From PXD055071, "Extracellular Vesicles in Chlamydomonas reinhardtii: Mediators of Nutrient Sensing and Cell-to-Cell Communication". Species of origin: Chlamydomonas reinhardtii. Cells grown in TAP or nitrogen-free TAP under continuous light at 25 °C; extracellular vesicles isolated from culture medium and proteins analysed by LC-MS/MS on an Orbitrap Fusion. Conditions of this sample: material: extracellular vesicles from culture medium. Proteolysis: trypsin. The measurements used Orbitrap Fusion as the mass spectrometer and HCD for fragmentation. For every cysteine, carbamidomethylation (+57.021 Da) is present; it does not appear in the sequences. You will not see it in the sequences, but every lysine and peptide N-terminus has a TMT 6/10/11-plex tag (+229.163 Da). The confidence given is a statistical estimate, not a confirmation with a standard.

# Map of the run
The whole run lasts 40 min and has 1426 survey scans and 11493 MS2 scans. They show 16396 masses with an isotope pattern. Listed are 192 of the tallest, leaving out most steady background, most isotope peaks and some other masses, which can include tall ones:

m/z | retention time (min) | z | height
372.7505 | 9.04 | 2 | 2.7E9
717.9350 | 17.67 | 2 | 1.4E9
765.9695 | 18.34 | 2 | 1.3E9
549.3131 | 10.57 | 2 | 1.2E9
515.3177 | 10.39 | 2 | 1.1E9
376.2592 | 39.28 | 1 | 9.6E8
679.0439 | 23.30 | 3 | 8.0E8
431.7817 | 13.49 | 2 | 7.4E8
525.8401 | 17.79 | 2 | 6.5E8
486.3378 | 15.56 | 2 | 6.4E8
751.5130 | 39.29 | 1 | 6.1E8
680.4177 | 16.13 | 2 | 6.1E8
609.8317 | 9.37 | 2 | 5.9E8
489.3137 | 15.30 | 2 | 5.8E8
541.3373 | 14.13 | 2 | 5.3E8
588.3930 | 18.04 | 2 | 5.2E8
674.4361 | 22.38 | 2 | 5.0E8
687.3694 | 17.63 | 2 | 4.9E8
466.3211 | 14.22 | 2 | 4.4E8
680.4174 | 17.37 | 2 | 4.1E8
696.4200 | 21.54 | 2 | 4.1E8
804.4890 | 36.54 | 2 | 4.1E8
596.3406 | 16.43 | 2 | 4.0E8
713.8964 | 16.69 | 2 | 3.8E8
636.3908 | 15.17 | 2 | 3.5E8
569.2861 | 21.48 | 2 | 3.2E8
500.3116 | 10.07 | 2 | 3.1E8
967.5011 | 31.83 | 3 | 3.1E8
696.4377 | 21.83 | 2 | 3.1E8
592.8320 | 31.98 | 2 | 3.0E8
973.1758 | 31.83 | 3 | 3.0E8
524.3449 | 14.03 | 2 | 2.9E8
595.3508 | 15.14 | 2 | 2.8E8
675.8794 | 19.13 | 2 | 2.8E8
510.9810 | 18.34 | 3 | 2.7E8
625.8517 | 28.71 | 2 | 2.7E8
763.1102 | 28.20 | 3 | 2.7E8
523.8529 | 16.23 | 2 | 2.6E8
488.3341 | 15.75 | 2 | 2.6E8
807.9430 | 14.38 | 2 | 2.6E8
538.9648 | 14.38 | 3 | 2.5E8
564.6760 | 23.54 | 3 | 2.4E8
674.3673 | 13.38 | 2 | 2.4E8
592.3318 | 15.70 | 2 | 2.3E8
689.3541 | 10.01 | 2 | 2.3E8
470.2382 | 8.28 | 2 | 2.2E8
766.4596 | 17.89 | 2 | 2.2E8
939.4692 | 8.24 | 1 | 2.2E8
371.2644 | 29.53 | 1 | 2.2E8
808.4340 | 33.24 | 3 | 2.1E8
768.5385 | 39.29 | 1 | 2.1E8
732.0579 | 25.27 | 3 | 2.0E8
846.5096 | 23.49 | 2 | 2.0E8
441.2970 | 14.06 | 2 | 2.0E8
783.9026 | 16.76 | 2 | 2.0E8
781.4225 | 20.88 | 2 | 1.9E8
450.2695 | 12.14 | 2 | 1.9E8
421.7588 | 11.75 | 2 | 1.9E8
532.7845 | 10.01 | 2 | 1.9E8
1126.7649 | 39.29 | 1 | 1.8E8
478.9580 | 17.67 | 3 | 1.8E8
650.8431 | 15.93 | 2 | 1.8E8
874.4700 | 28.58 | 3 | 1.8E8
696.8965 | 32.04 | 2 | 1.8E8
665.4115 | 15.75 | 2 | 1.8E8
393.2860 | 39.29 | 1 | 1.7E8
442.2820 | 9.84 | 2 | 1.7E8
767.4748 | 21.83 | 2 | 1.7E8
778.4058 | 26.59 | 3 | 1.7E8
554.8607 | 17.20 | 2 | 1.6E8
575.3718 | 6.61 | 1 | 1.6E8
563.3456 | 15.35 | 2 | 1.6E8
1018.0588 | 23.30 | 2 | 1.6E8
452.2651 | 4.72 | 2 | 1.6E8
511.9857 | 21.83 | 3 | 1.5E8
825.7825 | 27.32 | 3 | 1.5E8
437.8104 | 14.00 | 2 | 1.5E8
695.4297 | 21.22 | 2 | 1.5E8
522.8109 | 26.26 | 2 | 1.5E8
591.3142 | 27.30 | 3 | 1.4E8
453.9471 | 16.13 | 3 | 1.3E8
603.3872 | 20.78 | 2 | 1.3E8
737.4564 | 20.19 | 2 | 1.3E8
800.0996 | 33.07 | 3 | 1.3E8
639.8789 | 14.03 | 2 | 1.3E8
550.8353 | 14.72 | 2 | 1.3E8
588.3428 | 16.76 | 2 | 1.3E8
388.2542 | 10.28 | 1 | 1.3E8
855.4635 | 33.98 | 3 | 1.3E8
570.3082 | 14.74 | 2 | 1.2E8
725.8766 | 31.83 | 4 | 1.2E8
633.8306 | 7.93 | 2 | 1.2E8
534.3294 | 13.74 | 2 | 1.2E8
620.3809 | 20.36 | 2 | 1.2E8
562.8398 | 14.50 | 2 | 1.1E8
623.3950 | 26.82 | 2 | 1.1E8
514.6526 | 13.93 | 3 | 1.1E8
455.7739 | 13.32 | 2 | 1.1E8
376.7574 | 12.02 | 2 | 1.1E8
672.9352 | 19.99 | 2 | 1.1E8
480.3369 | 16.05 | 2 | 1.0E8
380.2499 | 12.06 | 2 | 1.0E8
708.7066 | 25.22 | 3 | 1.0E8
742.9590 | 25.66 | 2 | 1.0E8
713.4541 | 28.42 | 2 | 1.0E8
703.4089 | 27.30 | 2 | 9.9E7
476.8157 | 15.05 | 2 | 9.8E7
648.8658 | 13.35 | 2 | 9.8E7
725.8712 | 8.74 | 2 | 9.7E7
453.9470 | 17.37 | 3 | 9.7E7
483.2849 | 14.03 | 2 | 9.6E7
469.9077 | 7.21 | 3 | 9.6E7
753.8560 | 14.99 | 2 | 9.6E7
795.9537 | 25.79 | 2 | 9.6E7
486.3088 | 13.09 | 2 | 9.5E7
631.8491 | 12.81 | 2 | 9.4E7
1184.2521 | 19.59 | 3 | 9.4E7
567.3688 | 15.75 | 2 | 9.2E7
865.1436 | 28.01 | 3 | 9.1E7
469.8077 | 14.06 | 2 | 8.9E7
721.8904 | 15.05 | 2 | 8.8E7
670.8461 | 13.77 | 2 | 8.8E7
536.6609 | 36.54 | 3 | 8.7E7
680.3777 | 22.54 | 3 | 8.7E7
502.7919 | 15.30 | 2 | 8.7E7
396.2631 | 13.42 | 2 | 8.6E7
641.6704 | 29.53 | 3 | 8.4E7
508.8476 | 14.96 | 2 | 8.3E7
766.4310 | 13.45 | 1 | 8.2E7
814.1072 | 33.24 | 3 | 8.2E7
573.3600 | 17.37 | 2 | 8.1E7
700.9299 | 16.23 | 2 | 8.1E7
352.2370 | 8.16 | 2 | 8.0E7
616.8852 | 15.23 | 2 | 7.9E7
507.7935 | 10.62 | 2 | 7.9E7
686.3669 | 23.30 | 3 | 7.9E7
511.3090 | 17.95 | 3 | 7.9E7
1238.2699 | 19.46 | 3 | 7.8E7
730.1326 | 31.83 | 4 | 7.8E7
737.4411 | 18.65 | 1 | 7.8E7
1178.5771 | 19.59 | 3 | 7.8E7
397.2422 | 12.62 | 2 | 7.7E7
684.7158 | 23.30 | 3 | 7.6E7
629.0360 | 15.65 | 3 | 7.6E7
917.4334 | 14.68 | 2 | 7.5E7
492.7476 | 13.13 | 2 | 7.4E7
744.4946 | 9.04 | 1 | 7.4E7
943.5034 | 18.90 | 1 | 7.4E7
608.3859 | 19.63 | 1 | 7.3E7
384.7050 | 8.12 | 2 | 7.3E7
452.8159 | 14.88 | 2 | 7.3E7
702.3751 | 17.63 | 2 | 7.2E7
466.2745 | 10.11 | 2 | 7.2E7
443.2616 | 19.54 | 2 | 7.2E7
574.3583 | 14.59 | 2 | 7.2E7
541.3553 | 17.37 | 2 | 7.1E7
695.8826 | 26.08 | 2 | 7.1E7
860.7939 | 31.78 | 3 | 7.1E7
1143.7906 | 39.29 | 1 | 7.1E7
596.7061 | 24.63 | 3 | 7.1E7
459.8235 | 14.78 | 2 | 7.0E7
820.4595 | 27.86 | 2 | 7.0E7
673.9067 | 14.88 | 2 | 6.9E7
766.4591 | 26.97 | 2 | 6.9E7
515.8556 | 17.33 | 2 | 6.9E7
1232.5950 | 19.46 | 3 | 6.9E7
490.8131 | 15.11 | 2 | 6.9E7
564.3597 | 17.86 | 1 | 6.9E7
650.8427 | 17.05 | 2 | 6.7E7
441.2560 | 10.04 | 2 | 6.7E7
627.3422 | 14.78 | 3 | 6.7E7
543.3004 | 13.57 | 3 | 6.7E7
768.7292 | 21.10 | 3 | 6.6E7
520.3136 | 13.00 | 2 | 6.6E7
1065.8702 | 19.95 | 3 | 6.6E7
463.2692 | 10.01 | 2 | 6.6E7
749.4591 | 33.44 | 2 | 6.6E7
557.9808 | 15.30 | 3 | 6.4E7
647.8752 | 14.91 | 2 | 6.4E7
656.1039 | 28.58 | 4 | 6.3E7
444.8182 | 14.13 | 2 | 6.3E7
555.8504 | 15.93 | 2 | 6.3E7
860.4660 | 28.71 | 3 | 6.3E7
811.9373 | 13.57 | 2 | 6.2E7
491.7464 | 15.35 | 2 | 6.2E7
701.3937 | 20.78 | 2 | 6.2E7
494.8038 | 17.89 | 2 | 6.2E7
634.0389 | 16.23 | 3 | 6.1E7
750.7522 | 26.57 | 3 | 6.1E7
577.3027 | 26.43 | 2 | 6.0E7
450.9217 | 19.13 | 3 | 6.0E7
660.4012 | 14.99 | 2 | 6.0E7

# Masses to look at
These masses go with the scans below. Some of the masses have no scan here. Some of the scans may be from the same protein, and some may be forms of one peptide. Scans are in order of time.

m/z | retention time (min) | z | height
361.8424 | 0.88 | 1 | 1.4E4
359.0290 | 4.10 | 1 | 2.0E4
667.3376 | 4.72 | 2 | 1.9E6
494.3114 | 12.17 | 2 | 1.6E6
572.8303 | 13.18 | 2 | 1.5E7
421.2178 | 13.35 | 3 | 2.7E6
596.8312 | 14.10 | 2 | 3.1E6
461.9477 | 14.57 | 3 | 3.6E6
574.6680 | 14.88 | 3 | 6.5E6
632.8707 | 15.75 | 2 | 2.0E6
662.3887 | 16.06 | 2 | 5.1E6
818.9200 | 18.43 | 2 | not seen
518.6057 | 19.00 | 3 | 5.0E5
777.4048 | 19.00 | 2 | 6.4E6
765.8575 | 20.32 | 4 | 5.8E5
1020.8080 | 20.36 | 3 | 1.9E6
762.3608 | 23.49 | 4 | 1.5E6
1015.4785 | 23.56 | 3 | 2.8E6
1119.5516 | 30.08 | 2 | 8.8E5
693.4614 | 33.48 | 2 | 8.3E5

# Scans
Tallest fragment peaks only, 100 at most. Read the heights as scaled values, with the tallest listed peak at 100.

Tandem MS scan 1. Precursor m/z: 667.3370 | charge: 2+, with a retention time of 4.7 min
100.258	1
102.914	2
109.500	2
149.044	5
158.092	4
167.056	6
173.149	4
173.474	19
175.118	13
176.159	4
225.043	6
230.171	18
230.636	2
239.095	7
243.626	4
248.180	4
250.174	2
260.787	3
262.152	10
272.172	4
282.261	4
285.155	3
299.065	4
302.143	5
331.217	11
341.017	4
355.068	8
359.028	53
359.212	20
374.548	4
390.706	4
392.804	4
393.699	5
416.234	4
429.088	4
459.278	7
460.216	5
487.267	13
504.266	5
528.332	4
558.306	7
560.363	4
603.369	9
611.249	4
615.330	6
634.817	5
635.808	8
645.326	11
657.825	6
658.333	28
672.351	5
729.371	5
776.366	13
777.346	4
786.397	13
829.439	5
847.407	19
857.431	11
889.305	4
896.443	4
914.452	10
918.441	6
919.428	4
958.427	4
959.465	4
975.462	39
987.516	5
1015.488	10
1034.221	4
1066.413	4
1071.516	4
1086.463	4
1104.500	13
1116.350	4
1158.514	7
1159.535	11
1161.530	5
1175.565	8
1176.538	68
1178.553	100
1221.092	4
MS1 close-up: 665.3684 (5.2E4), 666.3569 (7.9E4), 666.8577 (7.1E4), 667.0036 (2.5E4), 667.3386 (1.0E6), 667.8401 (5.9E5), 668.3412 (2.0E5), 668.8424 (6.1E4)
Fragment assignments: 175.118 y1 +R, 776.366 y10, 847.407 y11 +A, 918.441 y12 +A, 975.462 y13 +G, 359.212 b1 +E, 416.234 b2 +G, 487.267 b3 +A, 558.306 b4 +A, 615.330 b5 +G, 672.351 b6 +G, 729.371 b7 +G, 786.397 b8 +G, 857.431 b9 +A, 914.452 b10 +G, 1015.488 b11 +T, 158.092 y1-NH3, 302.143 y3-NH3, 460.216 y5-NH3, 958.427 y13-NH3, 896.443 b10-H2O, 331.217 a1, 459.278 a3, 829.439 a9, 658.333 parent-H2O 2+, 230.171 tag ion
Top candidate: EGAAGGGGAGTSGR (0.99)
Protein: Calpain catalytic domain-containing protein (CHLRE_17g728300v5, A0A2K3CQR8)

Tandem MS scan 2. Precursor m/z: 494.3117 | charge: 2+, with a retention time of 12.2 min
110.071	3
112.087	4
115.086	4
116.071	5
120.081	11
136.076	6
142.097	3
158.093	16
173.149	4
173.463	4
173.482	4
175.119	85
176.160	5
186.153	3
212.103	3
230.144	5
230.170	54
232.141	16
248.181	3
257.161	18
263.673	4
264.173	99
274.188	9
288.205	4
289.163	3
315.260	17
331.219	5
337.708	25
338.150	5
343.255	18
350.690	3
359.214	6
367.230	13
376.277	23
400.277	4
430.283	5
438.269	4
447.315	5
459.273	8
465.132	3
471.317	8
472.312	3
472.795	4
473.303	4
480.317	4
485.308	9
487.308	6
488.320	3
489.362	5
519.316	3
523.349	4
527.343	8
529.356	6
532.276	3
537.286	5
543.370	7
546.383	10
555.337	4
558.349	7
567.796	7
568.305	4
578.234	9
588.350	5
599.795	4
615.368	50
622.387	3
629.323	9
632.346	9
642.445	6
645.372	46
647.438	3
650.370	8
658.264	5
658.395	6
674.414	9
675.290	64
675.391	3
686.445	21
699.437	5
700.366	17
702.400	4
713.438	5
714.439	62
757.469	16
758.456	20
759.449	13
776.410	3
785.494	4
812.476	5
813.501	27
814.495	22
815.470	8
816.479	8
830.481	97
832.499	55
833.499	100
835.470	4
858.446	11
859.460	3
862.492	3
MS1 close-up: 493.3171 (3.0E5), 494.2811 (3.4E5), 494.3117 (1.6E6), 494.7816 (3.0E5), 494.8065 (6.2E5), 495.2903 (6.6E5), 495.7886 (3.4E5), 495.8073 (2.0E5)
Fragment assignments: 175.119 y1 +R, 274.188 y2 +V, 430.283 y4 +GV, 588.350 y6 +SA, 645.372 y7 +G, 343.255 b1 +I, 400.277 b2 +G, 487.308 b3 +S, 558.349 b4 +A, 615.368 b5 +G, 714.439 b6 +V, 813.501 b7 +V, 158.093 y1-NH3, 257.161 y2-NH3, 315.260 a1, 686.445 a6, 485.308 parent-H2O 2+, 112.087 imm. R-NH3, 230.170 tag ion
Top candidate: IGSAGVVR (0.98)
Protein: Small ribosomal subunit protein uS7 domain-containing protein (CHLRE_06g290950v5, A0A2K3DQA6)

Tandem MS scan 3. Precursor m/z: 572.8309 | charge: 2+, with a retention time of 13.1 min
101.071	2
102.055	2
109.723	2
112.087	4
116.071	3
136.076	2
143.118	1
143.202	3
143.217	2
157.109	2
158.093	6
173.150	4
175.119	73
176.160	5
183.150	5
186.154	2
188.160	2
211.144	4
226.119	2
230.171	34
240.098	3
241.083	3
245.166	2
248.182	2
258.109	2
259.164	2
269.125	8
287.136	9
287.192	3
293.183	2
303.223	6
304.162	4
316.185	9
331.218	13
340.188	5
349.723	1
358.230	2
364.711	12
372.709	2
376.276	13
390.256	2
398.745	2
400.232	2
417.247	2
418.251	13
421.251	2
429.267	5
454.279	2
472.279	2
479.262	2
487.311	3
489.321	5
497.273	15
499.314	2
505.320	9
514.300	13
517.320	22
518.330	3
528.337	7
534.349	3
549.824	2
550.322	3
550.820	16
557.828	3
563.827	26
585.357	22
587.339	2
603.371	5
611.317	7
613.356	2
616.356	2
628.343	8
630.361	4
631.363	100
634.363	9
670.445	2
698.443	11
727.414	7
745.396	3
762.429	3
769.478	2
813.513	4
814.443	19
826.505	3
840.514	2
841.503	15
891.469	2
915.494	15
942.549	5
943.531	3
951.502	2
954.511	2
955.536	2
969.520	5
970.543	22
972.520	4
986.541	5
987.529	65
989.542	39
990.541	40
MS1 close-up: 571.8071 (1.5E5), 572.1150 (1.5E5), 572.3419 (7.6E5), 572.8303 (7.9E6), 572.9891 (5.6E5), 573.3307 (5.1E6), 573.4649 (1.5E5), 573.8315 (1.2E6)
Fragment assignments: 175.119 y1 +R, 304.162 y2 +E, 417.247 y3 +L, 514.300 y4 +P, 628.343 y5 +N, 727.414 y6 +V, 814.443 y7 +S, 331.218 b1 +T, 418.251 b2 +S, 517.320 b3 +V, 631.363 b4 +N, 841.503 b6 +PL, 970.543 b7 +E, 157.109 y1-H2O, 158.093 y1-NH3, 287.136 y2-NH3, 497.273 y4-NH3, 611.317 y5-NH3, 499.314 b3-H2O, 613.356 b4-H2O, 303.223 a1, 390.256 a2, 489.321 a3, 603.371 a4, 942.549 a7, 563.827 parent-H2O 2+, 183.150 internal PL-CO, 211.144 internal PL, 340.188 internal PLE, 102.055 imm. E, 112.087 imm. R-NH3, 230.171 tag ion
Top candidate: TSVNPLER (0.99)
Protein: Ysc84 actin-binding domain-containing protein (CHLRE_12g541400v5, A0A2K3D6V9)

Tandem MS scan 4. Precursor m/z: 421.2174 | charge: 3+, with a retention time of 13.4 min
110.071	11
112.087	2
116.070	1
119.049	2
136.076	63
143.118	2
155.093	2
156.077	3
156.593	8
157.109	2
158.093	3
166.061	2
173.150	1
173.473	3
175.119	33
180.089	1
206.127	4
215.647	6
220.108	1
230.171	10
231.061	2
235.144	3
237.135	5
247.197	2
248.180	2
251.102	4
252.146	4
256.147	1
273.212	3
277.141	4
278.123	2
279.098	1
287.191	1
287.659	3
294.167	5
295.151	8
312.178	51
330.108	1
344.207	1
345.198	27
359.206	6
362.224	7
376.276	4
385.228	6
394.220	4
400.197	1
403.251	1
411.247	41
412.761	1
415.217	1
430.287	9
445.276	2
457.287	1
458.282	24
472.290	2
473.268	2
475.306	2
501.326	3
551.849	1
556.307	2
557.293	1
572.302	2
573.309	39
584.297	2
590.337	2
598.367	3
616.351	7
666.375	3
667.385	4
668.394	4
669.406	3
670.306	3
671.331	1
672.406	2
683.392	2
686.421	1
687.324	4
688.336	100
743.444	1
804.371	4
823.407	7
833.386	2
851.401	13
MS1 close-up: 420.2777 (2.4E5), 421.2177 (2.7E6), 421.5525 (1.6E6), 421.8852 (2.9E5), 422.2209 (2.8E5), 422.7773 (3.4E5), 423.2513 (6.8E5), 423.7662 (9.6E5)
Fragment assignments: 175.119 y1 +R, 312.178 y2 +H, 156.593 y2 2+, 411.247 y3 +V, 206.127 y3 2+, 287.659 y4 2+ +Y, 804.371 y6 +DD, 345.198 b1 +D, 458.282 b2 +I, 573.309 b3 +D, 688.336 b4 +D, 851.401 b5 +Y, 157.109 y1-H2O, 158.093 y1-NH3, 294.167 y2-H2O, 295.151 y2-NH3, 394.220 y3-NH3, 671.331 y5-H2O, 833.386 b5-H2O, 430.287 a2, 823.407 a5, 415.217 parent-H2O 3+, 231.061 internal DD, 237.135 internal VH, 251.102 internal DY-CO, 279.098 internal DY, 400.197 internal YVH, 110.071 imm. H, 112.087 imm. R-NH3, 136.076 imm. Y, 230.171 tag ion
Top candidate: DIDDYVHR (0.99)
Protein: RNA helicase (CHLRE_10g427700v5, A0A2K3D9L7)

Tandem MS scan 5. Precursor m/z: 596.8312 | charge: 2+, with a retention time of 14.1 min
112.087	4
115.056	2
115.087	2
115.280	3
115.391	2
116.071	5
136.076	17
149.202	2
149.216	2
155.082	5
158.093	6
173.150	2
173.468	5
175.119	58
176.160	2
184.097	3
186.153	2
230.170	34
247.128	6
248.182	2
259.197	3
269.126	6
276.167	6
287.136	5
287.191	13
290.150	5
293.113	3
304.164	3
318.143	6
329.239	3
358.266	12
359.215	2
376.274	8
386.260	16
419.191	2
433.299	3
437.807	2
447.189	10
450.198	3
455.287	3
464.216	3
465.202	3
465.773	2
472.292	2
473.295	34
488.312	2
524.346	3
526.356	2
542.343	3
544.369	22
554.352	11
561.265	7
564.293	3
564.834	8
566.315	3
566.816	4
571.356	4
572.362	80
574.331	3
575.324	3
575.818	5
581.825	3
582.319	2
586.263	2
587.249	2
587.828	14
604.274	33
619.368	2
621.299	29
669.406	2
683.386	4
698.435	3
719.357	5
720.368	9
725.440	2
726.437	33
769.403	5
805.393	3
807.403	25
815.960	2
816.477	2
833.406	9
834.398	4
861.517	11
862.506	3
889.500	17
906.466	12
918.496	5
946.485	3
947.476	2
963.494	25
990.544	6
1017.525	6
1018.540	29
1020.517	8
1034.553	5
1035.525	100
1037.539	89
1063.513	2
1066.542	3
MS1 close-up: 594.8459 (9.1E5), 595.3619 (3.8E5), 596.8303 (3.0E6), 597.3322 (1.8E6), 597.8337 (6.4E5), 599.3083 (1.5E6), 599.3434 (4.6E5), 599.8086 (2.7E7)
Fragment assignments: 175.119 y1 +R, 304.164 y2 +E, 621.299 y5 +PGY, 720.368 y6 +V, 807.403 y7 +S, 906.466 y8 +V, 287.191 b1 +G, 386.260 b2 +V, 473.295 b3 +S, 572.362 b4 +V, 669.406 b5 +P, 726.437 b6 +G, 889.500 b7 +Y, 1018.540 b8 +E, 158.093 y1-NH3, 287.136 y2-NH3, 450.198 y3-NH3, 604.274 y5-NH3, 455.287 b3-H2O, 554.352 b4-H2O, 259.197 a1, 358.266 a2, 544.369 a4, 990.544 a8, 587.828 parent-H2O 2+, 155.082 internal PG, 293.113 internal YE, 318.143 internal PGY, 447.189 internal PGYE, 112.087 imm. R-NH3, 136.076 imm. Y, 230.170 tag ion
Top candidate: GVSVPGYER (0.99)
Protein: methylmalonate-semialdehyde dehydrogenase (CoA acylating) (CHLRE_16g675650v5, A8J3L9)

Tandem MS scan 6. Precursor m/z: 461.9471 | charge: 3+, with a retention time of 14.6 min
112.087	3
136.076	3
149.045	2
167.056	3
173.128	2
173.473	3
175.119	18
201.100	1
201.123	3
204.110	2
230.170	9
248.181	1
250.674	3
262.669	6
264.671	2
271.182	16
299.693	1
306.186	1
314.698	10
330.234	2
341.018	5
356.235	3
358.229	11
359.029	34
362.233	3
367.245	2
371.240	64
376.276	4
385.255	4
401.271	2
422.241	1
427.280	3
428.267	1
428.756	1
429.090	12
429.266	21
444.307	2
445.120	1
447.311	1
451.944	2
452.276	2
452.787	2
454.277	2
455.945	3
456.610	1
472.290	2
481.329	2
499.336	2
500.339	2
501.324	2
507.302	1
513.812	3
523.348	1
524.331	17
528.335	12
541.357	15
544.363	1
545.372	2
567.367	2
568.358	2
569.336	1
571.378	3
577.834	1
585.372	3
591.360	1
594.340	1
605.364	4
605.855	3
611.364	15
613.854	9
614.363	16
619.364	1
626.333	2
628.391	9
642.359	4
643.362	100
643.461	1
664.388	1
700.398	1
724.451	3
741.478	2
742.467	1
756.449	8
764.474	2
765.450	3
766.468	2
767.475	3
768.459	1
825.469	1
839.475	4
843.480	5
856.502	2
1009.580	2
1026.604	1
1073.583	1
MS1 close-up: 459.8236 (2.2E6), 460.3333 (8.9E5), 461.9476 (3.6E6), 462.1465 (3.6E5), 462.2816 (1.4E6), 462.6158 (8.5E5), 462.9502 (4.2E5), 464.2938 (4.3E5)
Fragment assignments: 175.119 y1 +R, 444.307 y3 +LR, 541.357 y4 +P, 271.182 y4 2+, 628.391 y5 +S, 314.698 y5 2+, 741.478 y6 +I, 371.240 y6 2+, 856.502 y7 +D, 428.756 y7 2+, 1026.604 y9 +AV, 513.812 y9 2+, 358.229 b1 +Q, 429.266 b2 +A, 528.335 b3 +V, 643.362 b4 +D, 756.449 b5 +I, 843.480 b6 +S, 605.364 b9 2+ +PLR, 427.280 y3-NH3, 523.348 y4-H2O, 524.331 y4-NH3, 262.669 y4-NH3 2+, 611.364 y5-NH3, 306.186 y5-NH3 2+, 724.451 y6-NH3, 362.233 y6-H2O 2+, 839.475 y7-NH3, 1009.580 y9-NH3, 626.333 b4-NH3, 825.469 b6-H2O, 330.234 a1, 401.271 a2, 500.339 a3, 455.945 parent-H2O 3+, 173.128 internal IS-CO, 201.123 internal IS, 367.245 internal PLR, 454.277 internal SPLR, 112.087 imm. R-NH3, 230.170 tag ion
Top candidate: QAVDISPLRR (0.99)
Protein: Small ribosomal subunit protein uS7 domain-containing protein (CHLRE_06g290950v5, A0A2K3DQA6)

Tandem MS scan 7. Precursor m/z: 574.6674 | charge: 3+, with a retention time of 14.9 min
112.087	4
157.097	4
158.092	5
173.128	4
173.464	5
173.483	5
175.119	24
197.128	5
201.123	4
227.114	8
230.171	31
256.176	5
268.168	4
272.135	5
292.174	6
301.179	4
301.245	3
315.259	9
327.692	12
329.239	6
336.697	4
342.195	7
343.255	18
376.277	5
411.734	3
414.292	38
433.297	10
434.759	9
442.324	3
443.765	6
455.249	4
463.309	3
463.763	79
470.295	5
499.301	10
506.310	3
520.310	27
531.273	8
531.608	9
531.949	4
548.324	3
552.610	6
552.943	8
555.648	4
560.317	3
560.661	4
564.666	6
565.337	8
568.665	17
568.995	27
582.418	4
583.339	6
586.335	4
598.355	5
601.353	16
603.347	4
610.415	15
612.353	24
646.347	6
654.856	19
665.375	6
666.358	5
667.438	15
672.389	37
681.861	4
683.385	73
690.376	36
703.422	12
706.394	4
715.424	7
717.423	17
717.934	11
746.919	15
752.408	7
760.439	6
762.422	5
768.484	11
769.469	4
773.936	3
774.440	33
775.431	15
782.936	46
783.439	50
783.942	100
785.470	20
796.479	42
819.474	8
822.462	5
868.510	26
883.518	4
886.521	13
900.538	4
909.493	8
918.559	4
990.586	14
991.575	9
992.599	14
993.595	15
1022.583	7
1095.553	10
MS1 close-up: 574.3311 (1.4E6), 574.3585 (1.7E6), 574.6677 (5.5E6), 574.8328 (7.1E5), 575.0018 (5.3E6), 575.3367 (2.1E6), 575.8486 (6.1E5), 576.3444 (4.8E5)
Fragment assignments: 175.119 y1 +R, 499.301 y4 +PLN, 586.335 y5 +S, 683.385 y6 +P, 342.195 y6 2+, 463.763 y8 2+ +SR, 654.856 y12 2+, 690.376 y13 2+ +A, 343.255 b1 +I, 414.292 b2 +A, 610.415 b4 +PV, 667.438 b5 +G, 796.479 b6 +E, 883.518 b7 +S, 520.310 b8 2+ +R, 612.353 b10 2+ +PS, 717.423 b12 2+ +PL, 774.440 b13 2+ +N, 158.092 y1-NH3, 272.135 y2-NH3, 665.375 y6-H2O, 666.358 y6-NH3, 822.462 y7-NH3, 411.734 y7-NH3 2+, 909.493 y8-NH3, 455.249 y8-NH3 2+, 1095.553 y10-NH3, 646.347 y12-NH3 2+, 681.861 y13-NH3 2+, 1022.583 b8-NH3, 560.317 b9-NH3 2+, 603.347 b10-H2O 2+, 315.259 a1, 582.418 a4, 768.484 a6, 568.665 parent-H2O 3+, 568.995 parent-NH3 3+, 157.097 internal VG, 197.128 internal PV, 268.168 internal APV, 112.087 imm. R-NH3, 230.171 tag ion
Top candidate: IAPVGESRPSPLNR (0.99)
Protein: Calpain catalytic domain-containing protein (CHLRE_17g728300v5, A0A2K3CQR8)

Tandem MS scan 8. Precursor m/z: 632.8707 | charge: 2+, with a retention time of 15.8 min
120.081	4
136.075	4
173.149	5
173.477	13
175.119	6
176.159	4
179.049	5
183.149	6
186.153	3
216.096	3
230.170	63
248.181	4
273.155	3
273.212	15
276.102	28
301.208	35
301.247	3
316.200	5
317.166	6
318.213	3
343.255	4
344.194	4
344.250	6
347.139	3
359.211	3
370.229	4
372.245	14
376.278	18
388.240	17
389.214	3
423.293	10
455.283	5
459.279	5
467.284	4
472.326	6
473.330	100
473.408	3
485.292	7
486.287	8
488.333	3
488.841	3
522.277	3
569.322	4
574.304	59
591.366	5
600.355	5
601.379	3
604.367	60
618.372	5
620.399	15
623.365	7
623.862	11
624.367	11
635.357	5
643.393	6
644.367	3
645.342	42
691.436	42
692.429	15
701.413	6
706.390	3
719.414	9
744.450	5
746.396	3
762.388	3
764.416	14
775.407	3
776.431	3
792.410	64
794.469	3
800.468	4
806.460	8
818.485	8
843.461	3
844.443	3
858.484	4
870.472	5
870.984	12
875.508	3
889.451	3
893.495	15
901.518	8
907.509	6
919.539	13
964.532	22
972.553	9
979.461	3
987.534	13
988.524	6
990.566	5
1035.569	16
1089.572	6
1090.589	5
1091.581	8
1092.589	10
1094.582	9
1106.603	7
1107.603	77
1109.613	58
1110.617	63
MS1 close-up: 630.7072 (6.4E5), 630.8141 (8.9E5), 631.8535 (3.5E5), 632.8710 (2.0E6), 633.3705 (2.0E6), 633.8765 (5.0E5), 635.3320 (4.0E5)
Fragment assignments: 376.278 y1 +K, 473.330 y2 +P, 620.399 y3 +F, 691.436 y4 +A, 806.460 y5 +D, 893.495 y6 +S, 964.532 y7 +A, 301.208 b1 +A, 372.245 b2 +A, 459.279 b3 +S, 574.304 b4 +D, 645.342 b5 +A, 792.410 b6 +F, 273.212 a1, 344.250 a2, 764.416 a6, 623.862 parent-H2O 2+, 120.081 imm. F, 230.170 tag ion, 624.367 parent-H2O 2+ isotope
Top candidate: AASDAFPK (0.99)
Protein: methylmalonate-semialdehyde dehydrogenase (CoA acylating) (CHLRE_16g675650v5, A8J3L9)

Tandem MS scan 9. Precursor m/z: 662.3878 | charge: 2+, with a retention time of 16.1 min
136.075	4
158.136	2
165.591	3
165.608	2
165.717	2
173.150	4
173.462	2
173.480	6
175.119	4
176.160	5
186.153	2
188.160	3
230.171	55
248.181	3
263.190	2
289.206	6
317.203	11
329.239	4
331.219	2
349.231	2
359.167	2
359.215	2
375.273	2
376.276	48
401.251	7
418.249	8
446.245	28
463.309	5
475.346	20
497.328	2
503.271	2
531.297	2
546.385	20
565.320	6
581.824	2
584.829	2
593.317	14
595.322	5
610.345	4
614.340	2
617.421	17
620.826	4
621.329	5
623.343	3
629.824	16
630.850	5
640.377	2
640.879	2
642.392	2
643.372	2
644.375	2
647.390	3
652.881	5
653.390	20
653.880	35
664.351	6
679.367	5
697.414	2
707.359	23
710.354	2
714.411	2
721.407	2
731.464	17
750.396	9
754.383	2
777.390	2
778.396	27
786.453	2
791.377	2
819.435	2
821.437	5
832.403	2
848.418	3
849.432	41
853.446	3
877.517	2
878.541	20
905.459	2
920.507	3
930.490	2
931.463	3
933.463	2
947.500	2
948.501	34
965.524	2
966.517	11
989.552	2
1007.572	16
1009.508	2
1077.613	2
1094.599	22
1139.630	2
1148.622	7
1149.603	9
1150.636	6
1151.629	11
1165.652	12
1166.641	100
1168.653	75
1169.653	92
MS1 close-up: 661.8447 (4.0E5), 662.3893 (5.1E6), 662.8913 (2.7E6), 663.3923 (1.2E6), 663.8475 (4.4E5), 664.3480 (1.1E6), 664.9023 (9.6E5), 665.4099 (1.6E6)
Fragment assignments: 376.276 y1 +K, 475.346 y2 +V, 546.385 y3 +A, 617.421 y4 +A, 731.464 y5 +N, 1007.572 y7 +EF, 317.203 b1 +S, 446.245 b2 +E, 593.317 b3 +F, 707.359 b4 +N, 778.396 b5 +A, 849.432 b6 +A, 948.501 b7 +V, 832.403 b6-NH3, 930.490 b7-H2O, 289.206 a1, 418.249 a2, 565.320 a3, 679.367 a4, 750.396 a5, 821.437 a6, 920.507 a7, 653.390 parent-H2O 2+, 653.880 parent-NH3 2+, 230.171 tag ion
Top candidate: SEFNAAVK (0.99)
Protein: methylmalonate-semialdehyde dehydrogenase (CoA acylating) (CHLRE_16g675650v5, A8J3L9)

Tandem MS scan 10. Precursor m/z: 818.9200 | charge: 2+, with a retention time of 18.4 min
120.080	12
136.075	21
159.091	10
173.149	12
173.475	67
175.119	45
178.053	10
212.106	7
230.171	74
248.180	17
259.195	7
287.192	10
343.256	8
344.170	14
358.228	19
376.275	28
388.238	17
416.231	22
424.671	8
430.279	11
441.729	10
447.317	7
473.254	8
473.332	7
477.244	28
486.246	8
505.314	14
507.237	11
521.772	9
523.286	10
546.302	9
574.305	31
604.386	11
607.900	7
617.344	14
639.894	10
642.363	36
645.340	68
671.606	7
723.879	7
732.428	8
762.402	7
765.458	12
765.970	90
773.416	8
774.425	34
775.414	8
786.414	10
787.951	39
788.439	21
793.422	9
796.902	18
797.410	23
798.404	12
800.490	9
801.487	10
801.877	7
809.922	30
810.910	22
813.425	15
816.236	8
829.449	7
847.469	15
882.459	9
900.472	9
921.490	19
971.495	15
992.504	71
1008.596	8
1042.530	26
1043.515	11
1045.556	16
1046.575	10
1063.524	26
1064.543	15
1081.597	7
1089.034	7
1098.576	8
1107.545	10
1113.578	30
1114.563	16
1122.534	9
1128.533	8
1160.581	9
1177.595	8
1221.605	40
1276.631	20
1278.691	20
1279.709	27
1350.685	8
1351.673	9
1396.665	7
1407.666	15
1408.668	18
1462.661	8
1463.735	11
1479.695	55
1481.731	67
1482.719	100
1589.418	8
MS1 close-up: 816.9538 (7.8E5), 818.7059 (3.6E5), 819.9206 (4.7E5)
Fragment assignments: none made
Top candidate: unidentified

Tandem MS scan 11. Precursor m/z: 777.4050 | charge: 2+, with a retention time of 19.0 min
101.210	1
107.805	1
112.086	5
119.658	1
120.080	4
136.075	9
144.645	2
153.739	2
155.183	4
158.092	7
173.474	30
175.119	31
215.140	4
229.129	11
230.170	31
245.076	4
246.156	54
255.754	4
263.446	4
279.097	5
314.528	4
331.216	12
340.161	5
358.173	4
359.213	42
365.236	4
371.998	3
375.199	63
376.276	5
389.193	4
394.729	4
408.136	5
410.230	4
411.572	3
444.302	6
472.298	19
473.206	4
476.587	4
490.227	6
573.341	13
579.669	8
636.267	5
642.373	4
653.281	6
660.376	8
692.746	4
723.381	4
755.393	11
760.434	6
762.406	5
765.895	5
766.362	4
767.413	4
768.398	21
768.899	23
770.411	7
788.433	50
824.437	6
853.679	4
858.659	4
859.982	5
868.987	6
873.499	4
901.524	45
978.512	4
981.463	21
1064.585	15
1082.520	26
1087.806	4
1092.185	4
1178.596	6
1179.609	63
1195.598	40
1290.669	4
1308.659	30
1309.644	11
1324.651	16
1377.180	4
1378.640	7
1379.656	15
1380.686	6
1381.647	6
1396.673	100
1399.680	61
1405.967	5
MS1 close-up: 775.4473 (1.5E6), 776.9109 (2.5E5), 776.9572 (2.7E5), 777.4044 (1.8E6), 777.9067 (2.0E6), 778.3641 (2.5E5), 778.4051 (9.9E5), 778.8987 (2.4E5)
Fragment assignments: 175.119 y1 +R, 246.156 y2 +A, 375.199 y3 +E, 490.227 y4 +D, 981.463 y8, 1082.520 y9 +T, 1195.598 y10 +L, 359.213 b1 +E, 472.298 b2 +L, 573.341 b3 +T, 660.376 b4 +S, 788.433 b5 +Q, 901.524 b6 +I, 1064.585 b7 +Y, 1179.609 b8 +D, 1308.659 b9 +E, 158.092 y1-NH3, 229.129 y2-NH3, 358.173 y3-NH3, 636.267 y5-NH3, 642.373 b4-H2O, 331.216 a1, 444.302 a2, 768.398 parent-H2O 2+, 768.899 parent-NH3 2+, 215.140 internal LT, 245.076 internal DE, 279.097 internal YD, 112.086 imm. R-NH3, 136.075 imm. Y, 230.170 tag ion
Top candidate: ELTSQIYDEAR (0.99)
Protein: RNA helicase (CHLRE_10g427700v5, A0A2K3D9L7)

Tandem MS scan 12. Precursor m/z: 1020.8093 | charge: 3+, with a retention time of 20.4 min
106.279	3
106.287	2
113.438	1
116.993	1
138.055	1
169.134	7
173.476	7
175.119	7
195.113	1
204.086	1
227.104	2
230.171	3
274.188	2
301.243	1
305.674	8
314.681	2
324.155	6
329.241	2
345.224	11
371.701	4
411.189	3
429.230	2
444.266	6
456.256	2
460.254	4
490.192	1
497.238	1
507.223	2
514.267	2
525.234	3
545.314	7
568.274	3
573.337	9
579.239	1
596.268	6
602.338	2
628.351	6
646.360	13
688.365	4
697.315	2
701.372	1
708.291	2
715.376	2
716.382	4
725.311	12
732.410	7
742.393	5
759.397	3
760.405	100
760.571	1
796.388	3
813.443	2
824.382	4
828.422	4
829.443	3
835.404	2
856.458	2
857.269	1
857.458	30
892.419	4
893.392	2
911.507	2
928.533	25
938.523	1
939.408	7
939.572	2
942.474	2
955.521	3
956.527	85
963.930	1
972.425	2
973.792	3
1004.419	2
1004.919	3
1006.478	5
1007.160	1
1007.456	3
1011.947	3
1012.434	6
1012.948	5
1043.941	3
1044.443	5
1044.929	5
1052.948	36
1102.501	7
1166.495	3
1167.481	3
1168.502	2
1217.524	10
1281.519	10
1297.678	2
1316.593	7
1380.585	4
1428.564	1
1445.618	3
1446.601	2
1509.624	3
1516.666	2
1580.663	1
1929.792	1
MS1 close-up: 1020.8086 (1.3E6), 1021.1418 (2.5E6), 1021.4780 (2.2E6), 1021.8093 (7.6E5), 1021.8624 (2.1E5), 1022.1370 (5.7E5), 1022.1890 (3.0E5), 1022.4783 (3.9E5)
Fragment assignments: 175.119 y1 +R, 274.188 y2 +V, 345.224 y3 +A, 460.254 y4 +D, 573.337 y5 +L, 688.365 y6 +D, 835.404 y7 +M[+15.9949], 892.419 y8 +G, 1006.478 y9 +N, 1166.495 y10 +C, 1281.519 y11 +D, 1380.585 y12 +V, 1509.624 y13 +E, 1580.663 y14 +A, 1004.419 y18 2+, 1052.948 y19 2+ +P, 1102.501 y20 2+ +V, 329.241 b1 +V, 444.266 b2 +D, 545.314 b3 +T, 646.360 b4 +T, 760.405 b5 +N, 857.458 b6 +P, 956.527 b7 +V, 828.422 y8-CH4SO, 1217.524 y11-CH4SO, 1316.593 y12-CH4SO, 1516.666 y14-CH4SO, 972.425 y18-CH4SO 2+, 1043.941 y19-H2O 2+, 1044.443 y19-NH3 2+, 628.351 b4-H2O, 742.393 b5-H2O, 938.523 b7-H2O, 301.243 a1, 732.410 a5, 928.533 a7, 195.113 internal PP, 227.104 internal PE, 324.155 internal PPE, 411.189 internal PPES, 525.234 internal PPESN, 596.268 internal PPESNA, 230.171 tag ion, 1004.919 y18 2+ isotope
Top candidate: VDTTNPVPPESNAEVDCNGM[+15.9949]DLDAVR (0.99)
Protein: Pherophorin domain-containing protein (CHLRE_17g705500v5, A0A2K3CP83)

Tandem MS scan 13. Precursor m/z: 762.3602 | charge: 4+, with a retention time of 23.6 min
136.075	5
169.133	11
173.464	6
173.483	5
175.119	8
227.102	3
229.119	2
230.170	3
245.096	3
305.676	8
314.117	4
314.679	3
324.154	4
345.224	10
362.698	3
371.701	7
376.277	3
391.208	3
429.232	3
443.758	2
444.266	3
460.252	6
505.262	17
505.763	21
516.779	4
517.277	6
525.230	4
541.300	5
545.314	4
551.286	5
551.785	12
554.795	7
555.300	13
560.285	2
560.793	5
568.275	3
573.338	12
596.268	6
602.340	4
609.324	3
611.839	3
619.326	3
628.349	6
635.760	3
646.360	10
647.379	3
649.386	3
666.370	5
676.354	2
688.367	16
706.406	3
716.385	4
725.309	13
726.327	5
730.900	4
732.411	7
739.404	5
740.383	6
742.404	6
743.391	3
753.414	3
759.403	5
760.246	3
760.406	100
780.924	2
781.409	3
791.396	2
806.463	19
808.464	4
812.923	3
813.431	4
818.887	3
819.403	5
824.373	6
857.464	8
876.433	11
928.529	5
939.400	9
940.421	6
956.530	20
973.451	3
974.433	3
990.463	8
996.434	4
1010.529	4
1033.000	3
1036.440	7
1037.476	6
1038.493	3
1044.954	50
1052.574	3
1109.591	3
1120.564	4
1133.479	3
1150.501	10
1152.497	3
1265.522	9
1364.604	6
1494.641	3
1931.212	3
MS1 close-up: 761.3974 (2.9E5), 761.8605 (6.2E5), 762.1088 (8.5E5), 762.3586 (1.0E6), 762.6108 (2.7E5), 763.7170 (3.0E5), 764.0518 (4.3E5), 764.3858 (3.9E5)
Fragment assignments: 175.119 y1 +R, 345.224 y3 +AV, 460.252 y4 +D, 573.338 y5 +L, 688.367 y6 +D, 819.403 y7 +M, 876.433 y8 +G, 990.463 y9 +N, 1150.501 y10 +C, 1265.522 y11 +D, 1364.604 y12 +V, 996.434 y18 2+, 1044.954 y19 2+ +P, 444.266 b2 +VD, 545.314 b3 +T, 646.360 b4 +T, 760.406 b5 +N, 857.464 b6 +P, 956.530 b7 +V, 973.451 y9-NH3, 1133.479 y10-NH3, 939.400 y17-NH3 2+, 1036.440 y19-NH3 2+, 628.349 b4-H2O, 742.404 b5-H2O, 743.391 b5-NH3, 732.411 a5, 928.529 a7, 227.102 internal PE, 229.119 internal EV, 324.154 internal PPE, 525.230 internal PPESN, 596.268 internal PPESNA, 230.170 tag ion
Top candidate: VDTTNPVPPESNAEVDCNGMDLDAVR isolated at M+2 (0.99)
Protein: Pherophorin domain-containing protein (CHLRE_17g705500v5, A0A2K3CP83)

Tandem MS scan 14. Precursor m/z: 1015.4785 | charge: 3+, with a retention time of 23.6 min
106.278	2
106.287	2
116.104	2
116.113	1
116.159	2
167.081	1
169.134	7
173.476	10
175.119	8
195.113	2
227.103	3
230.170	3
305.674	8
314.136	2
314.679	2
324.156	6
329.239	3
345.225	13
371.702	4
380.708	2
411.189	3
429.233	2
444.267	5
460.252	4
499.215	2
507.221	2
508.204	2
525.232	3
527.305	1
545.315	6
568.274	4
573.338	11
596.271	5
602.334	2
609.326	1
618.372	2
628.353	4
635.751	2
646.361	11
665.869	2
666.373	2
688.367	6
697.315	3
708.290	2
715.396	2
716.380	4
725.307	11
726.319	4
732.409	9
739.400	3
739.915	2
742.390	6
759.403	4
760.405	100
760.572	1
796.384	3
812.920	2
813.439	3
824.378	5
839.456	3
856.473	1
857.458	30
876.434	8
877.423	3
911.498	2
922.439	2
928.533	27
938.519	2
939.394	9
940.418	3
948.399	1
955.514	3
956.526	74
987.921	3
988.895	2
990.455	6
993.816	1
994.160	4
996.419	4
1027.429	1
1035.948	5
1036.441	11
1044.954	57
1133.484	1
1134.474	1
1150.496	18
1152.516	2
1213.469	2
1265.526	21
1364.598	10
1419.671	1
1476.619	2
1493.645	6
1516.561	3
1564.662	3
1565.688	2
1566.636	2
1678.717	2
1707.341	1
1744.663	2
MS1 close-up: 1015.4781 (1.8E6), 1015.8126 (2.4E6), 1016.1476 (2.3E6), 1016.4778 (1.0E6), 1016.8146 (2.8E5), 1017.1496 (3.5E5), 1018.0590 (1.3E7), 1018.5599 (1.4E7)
Relative to scan 12, the neutral mass is about 15.99 Da lighter. Shared peaks include scan 12's b5, b6, b7, y1, y3, y4, y5 and y6. Shifted by that mass: that scan's y8 to 876.434, y10 to 1150.496, y11 to 1265.526, y12 to 1364.598, y13 to 1493.645.
Fragment assignments: 175.119 y1 +R, 345.225 y3 +AV, 460.252 y4 +D, 573.338 y5 +L, 688.367 y6 +D, 876.434 y8 +GM, 1150.496 y10 +CN, 1265.526 y11 +D, 1364.598 y12 +V, 1493.645 y13 +E, 1564.662 y14 +A, 1678.717 y15 +N, 996.419 y18 2+ +PES, 1044.954 y19 2+ +P, 329.239 b1 +V, 444.267 b2 +D, 545.315 b3 +T, 646.361 b4 +T, 760.405 b5 +N, 857.458 b6 +P, 956.526 b7 +V, 1133.484 y10-NH3, 1476.619 y13-NH3, 939.394 y17-NH3 2+, 987.921 y18-NH3 2+, 1035.948 y19-H2O 2+, 1036.441 y19-NH3 2+, 527.305 b3-H2O, 628.353 b4-H2O, 742.390 b5-H2O, 839.456 b6-H2O, 938.519 b7-H2O, 732.409 a5, 928.533 a7, 195.113 internal PP, 227.103 internal PE, 314.136 internal PES, 324.156 internal PPE, 411.189 internal PPES, 499.215 internal PESNA, 525.232 internal PPESN, 596.271 internal PPESNA, 230.170 tag ion
Top candidate: VDTTNPVPPESNAEVDCNGMDLDAVR (0.99)
Protein: Pherophorin domain-containing protein (CHLRE_17g705500v5, A0A2K3CP83)

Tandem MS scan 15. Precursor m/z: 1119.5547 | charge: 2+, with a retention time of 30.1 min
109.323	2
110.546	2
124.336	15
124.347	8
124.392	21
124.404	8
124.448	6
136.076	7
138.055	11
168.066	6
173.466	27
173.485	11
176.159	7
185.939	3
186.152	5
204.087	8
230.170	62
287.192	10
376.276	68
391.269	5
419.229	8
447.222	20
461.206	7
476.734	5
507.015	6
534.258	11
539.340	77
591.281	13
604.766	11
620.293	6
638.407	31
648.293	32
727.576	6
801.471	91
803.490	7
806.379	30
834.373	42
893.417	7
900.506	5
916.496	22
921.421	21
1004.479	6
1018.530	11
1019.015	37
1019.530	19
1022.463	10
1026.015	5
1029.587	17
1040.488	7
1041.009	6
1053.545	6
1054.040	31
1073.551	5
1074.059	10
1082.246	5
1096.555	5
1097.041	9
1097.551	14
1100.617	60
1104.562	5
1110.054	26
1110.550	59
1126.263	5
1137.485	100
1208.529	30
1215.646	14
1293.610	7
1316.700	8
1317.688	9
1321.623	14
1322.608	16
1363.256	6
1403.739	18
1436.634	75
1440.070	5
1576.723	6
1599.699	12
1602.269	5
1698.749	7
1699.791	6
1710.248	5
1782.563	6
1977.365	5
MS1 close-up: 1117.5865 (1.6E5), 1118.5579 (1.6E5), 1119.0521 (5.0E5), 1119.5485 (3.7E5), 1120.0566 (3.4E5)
Fragment assignments: 376.276 y1 +K, 539.340 y2 +Y, 638.407 y3 +V, 801.471 y4 +Y, 916.496 y5 +D, 1029.587 y6 +L, 1100.617 y7 +A, 1215.646 y8 +D, 1316.700 y9 +T, 1403.739 y10 +S, 287.192 b1 +G, 447.222 b2 +C, 534.258 b3 +S, 591.281 b4 +G, 648.293 b5 +G, 834.373 b6 +W, 921.421 b7 +S, 1022.463 b8 +T, 1137.485 b9 +D, 1208.529 b10 +A, 1321.623 b11 +L, 1436.634 b12 +D, 1599.699 b13 +Y, 1698.749 b14 +V, 419.229 a2, 806.379 a6, 893.417 a7, 1293.610 a11, 1110.054 parent-H2O 2+, 1110.550 parent-NH3 2+, 136.076 imm. Y, 230.170 tag ion
Top candidate: GCSGGWSTDALDYVYK isolated at M+1 (0.99)
Protein: Peptidase C1A papain C-terminal domain-containing protein (CHLRE_01g010832v5, A0A2K3E5G0)

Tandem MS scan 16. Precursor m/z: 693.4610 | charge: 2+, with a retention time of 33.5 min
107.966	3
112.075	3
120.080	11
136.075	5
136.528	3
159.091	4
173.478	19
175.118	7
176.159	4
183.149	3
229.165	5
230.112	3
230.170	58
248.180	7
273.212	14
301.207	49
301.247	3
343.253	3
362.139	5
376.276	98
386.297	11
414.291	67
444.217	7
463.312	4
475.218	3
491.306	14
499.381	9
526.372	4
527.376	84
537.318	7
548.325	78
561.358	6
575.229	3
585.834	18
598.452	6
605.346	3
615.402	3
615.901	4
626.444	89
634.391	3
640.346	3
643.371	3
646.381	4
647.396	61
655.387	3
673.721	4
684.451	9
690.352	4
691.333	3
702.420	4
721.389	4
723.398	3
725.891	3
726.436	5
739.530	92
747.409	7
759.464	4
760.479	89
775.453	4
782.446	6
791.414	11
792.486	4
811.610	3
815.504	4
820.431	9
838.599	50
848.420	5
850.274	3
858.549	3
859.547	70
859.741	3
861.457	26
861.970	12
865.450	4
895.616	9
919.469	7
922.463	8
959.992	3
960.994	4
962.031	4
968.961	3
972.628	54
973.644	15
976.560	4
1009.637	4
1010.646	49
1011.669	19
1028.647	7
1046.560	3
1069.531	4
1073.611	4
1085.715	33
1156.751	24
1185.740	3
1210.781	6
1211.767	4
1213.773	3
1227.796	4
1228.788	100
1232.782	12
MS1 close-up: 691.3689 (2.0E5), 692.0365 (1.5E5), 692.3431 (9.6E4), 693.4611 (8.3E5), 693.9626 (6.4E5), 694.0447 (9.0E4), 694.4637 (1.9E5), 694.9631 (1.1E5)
Fragment assignments: 376.276 y1 +K, 491.306 y2 +D, 548.325 y3 +G, 647.396 y4 +V, 760.479 y5 +L, 859.547 y6 +V, 972.628 y7 +L, 1085.715 y8 +L, 301.207 b1 +A, 414.291 b2 +L, 527.376 b3 +L, 626.444 b4 +V, 739.530 b5 +L, 838.599 b6 +V, 895.616 b7 +G, 1010.646 b8 +D, 273.212 a1, 386.297 a2, 499.381 a3, 598.452 a4, 684.451 parent-H2O 2+, 230.170 tag ion
Top candidate: ALLVLVGDK (0.99)
Protein: RNA cytidine acetyltransferase (CHLRE_03g192850v5, A0A2K3DYI2)

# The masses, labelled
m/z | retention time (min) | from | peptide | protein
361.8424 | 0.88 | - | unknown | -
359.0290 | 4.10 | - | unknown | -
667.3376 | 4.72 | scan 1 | EGAAGGGGAGTSGR | Calpain catalytic domain-containing protein (A0A2K3CQR8)
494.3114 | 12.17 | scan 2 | IGSAGVVR | Small ribosomal subunit protein uS7 domain-containing protein (A0A2K3DQA6)
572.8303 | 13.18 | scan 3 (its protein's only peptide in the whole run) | TSVNPLER | Ysc84 actin-binding domain-containing protein (A0A2K3D6V9) (rests on one peptide)
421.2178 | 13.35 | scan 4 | DIDDYVHR | RNA helicase (A0A2K3D9L7)
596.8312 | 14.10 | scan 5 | GVSVPGYER | methylmalonate-semialdehyde dehydrogenase (CoA acylating) (A8J3L9)
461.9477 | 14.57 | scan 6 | QAVDISPLRR | Small ribosomal subunit protein uS7 domain-containing protein (A0A2K3DQA6)
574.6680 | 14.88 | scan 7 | IAPVGESRPSPLNR | Calpain catalytic domain-containing protein (A0A2K3CQR8)
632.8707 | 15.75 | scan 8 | AASDAFPK | methylmalonate-semialdehyde dehydrogenase (CoA acylating) (A8J3L9)
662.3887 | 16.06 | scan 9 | SEFNAAVK | methylmalonate-semialdehyde dehydrogenase (CoA acylating) (A8J3L9)
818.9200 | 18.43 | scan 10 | unknown | -
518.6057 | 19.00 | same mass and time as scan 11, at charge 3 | ELTSQIYDEAR | RNA helicase (A0A2K3D9L7)
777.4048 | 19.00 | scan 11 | ELTSQIYDEAR | RNA helicase (A0A2K3D9L7)
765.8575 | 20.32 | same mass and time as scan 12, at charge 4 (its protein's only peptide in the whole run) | VDTTNPVPPESNAEVDCNGM[+15.9949]DLDAVR | Pherophorin domain-containing protein (A0A2K3CP83) (rests on one peptide)
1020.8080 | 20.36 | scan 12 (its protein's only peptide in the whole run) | VDTTNPVPPESNAEVDCNGM[+15.9949]DLDAVR | Pherophorin domain-containing protein (A0A2K3CP83) (rests on one peptide)
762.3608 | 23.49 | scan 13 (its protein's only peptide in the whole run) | VDTTNPVPPESNAEVDCNGMDLDAVR isolated at M+2 | Pherophorin domain-containing protein (A0A2K3CP83) (rests on one peptide)
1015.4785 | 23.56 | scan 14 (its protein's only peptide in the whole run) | VDTTNPVPPESNAEVDCNGMDLDAVR | Pherophorin domain-containing protein (A0A2K3CP83) (rests on one peptide)
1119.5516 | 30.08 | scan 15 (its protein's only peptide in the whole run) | GCSGGWSTDALDYVYK isolated at M+1 | Peptidase C1A papain C-terminal domain-containing protein (A0A2K3E5G0) (rests on one peptide)
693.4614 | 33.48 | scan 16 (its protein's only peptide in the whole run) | ALLVLVGDK | RNA cytidine acetyltransferase (A0A2K3DYI2) (rests on one peptide)

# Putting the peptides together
- Scans 1 and 7: 2 peptides of Calpain catalytic domain-containing protein (CHLRE_17g728300v5, A0A2K3CQR8). These scans cover residues 236-249 and 748-761 of its 951 residues.
- Scans 2 and 6: 2 peptides of Small ribosomal subunit protein uS7 domain-containing protein (CHLRE_06g290950v5, A0A2K3DQA6). These scans cover residues 117-124 and 126-135 of its 193 residues.
- Scans 4 and 11: 2 peptides of RNA helicase (CHLRE_10g427700v5, A0A2K3D9L7). These scans cover residues 251-261 and 494-501 of its 646 residues.
- Scans 5, 8 and 9: 3 peptides of methylmalonate-semialdehyde dehydrogenase (CoA acylating) (CHLRE_16g675650v5, A8J3L9). These scans cover residues 73-88 and 384-392 of its 553 residues.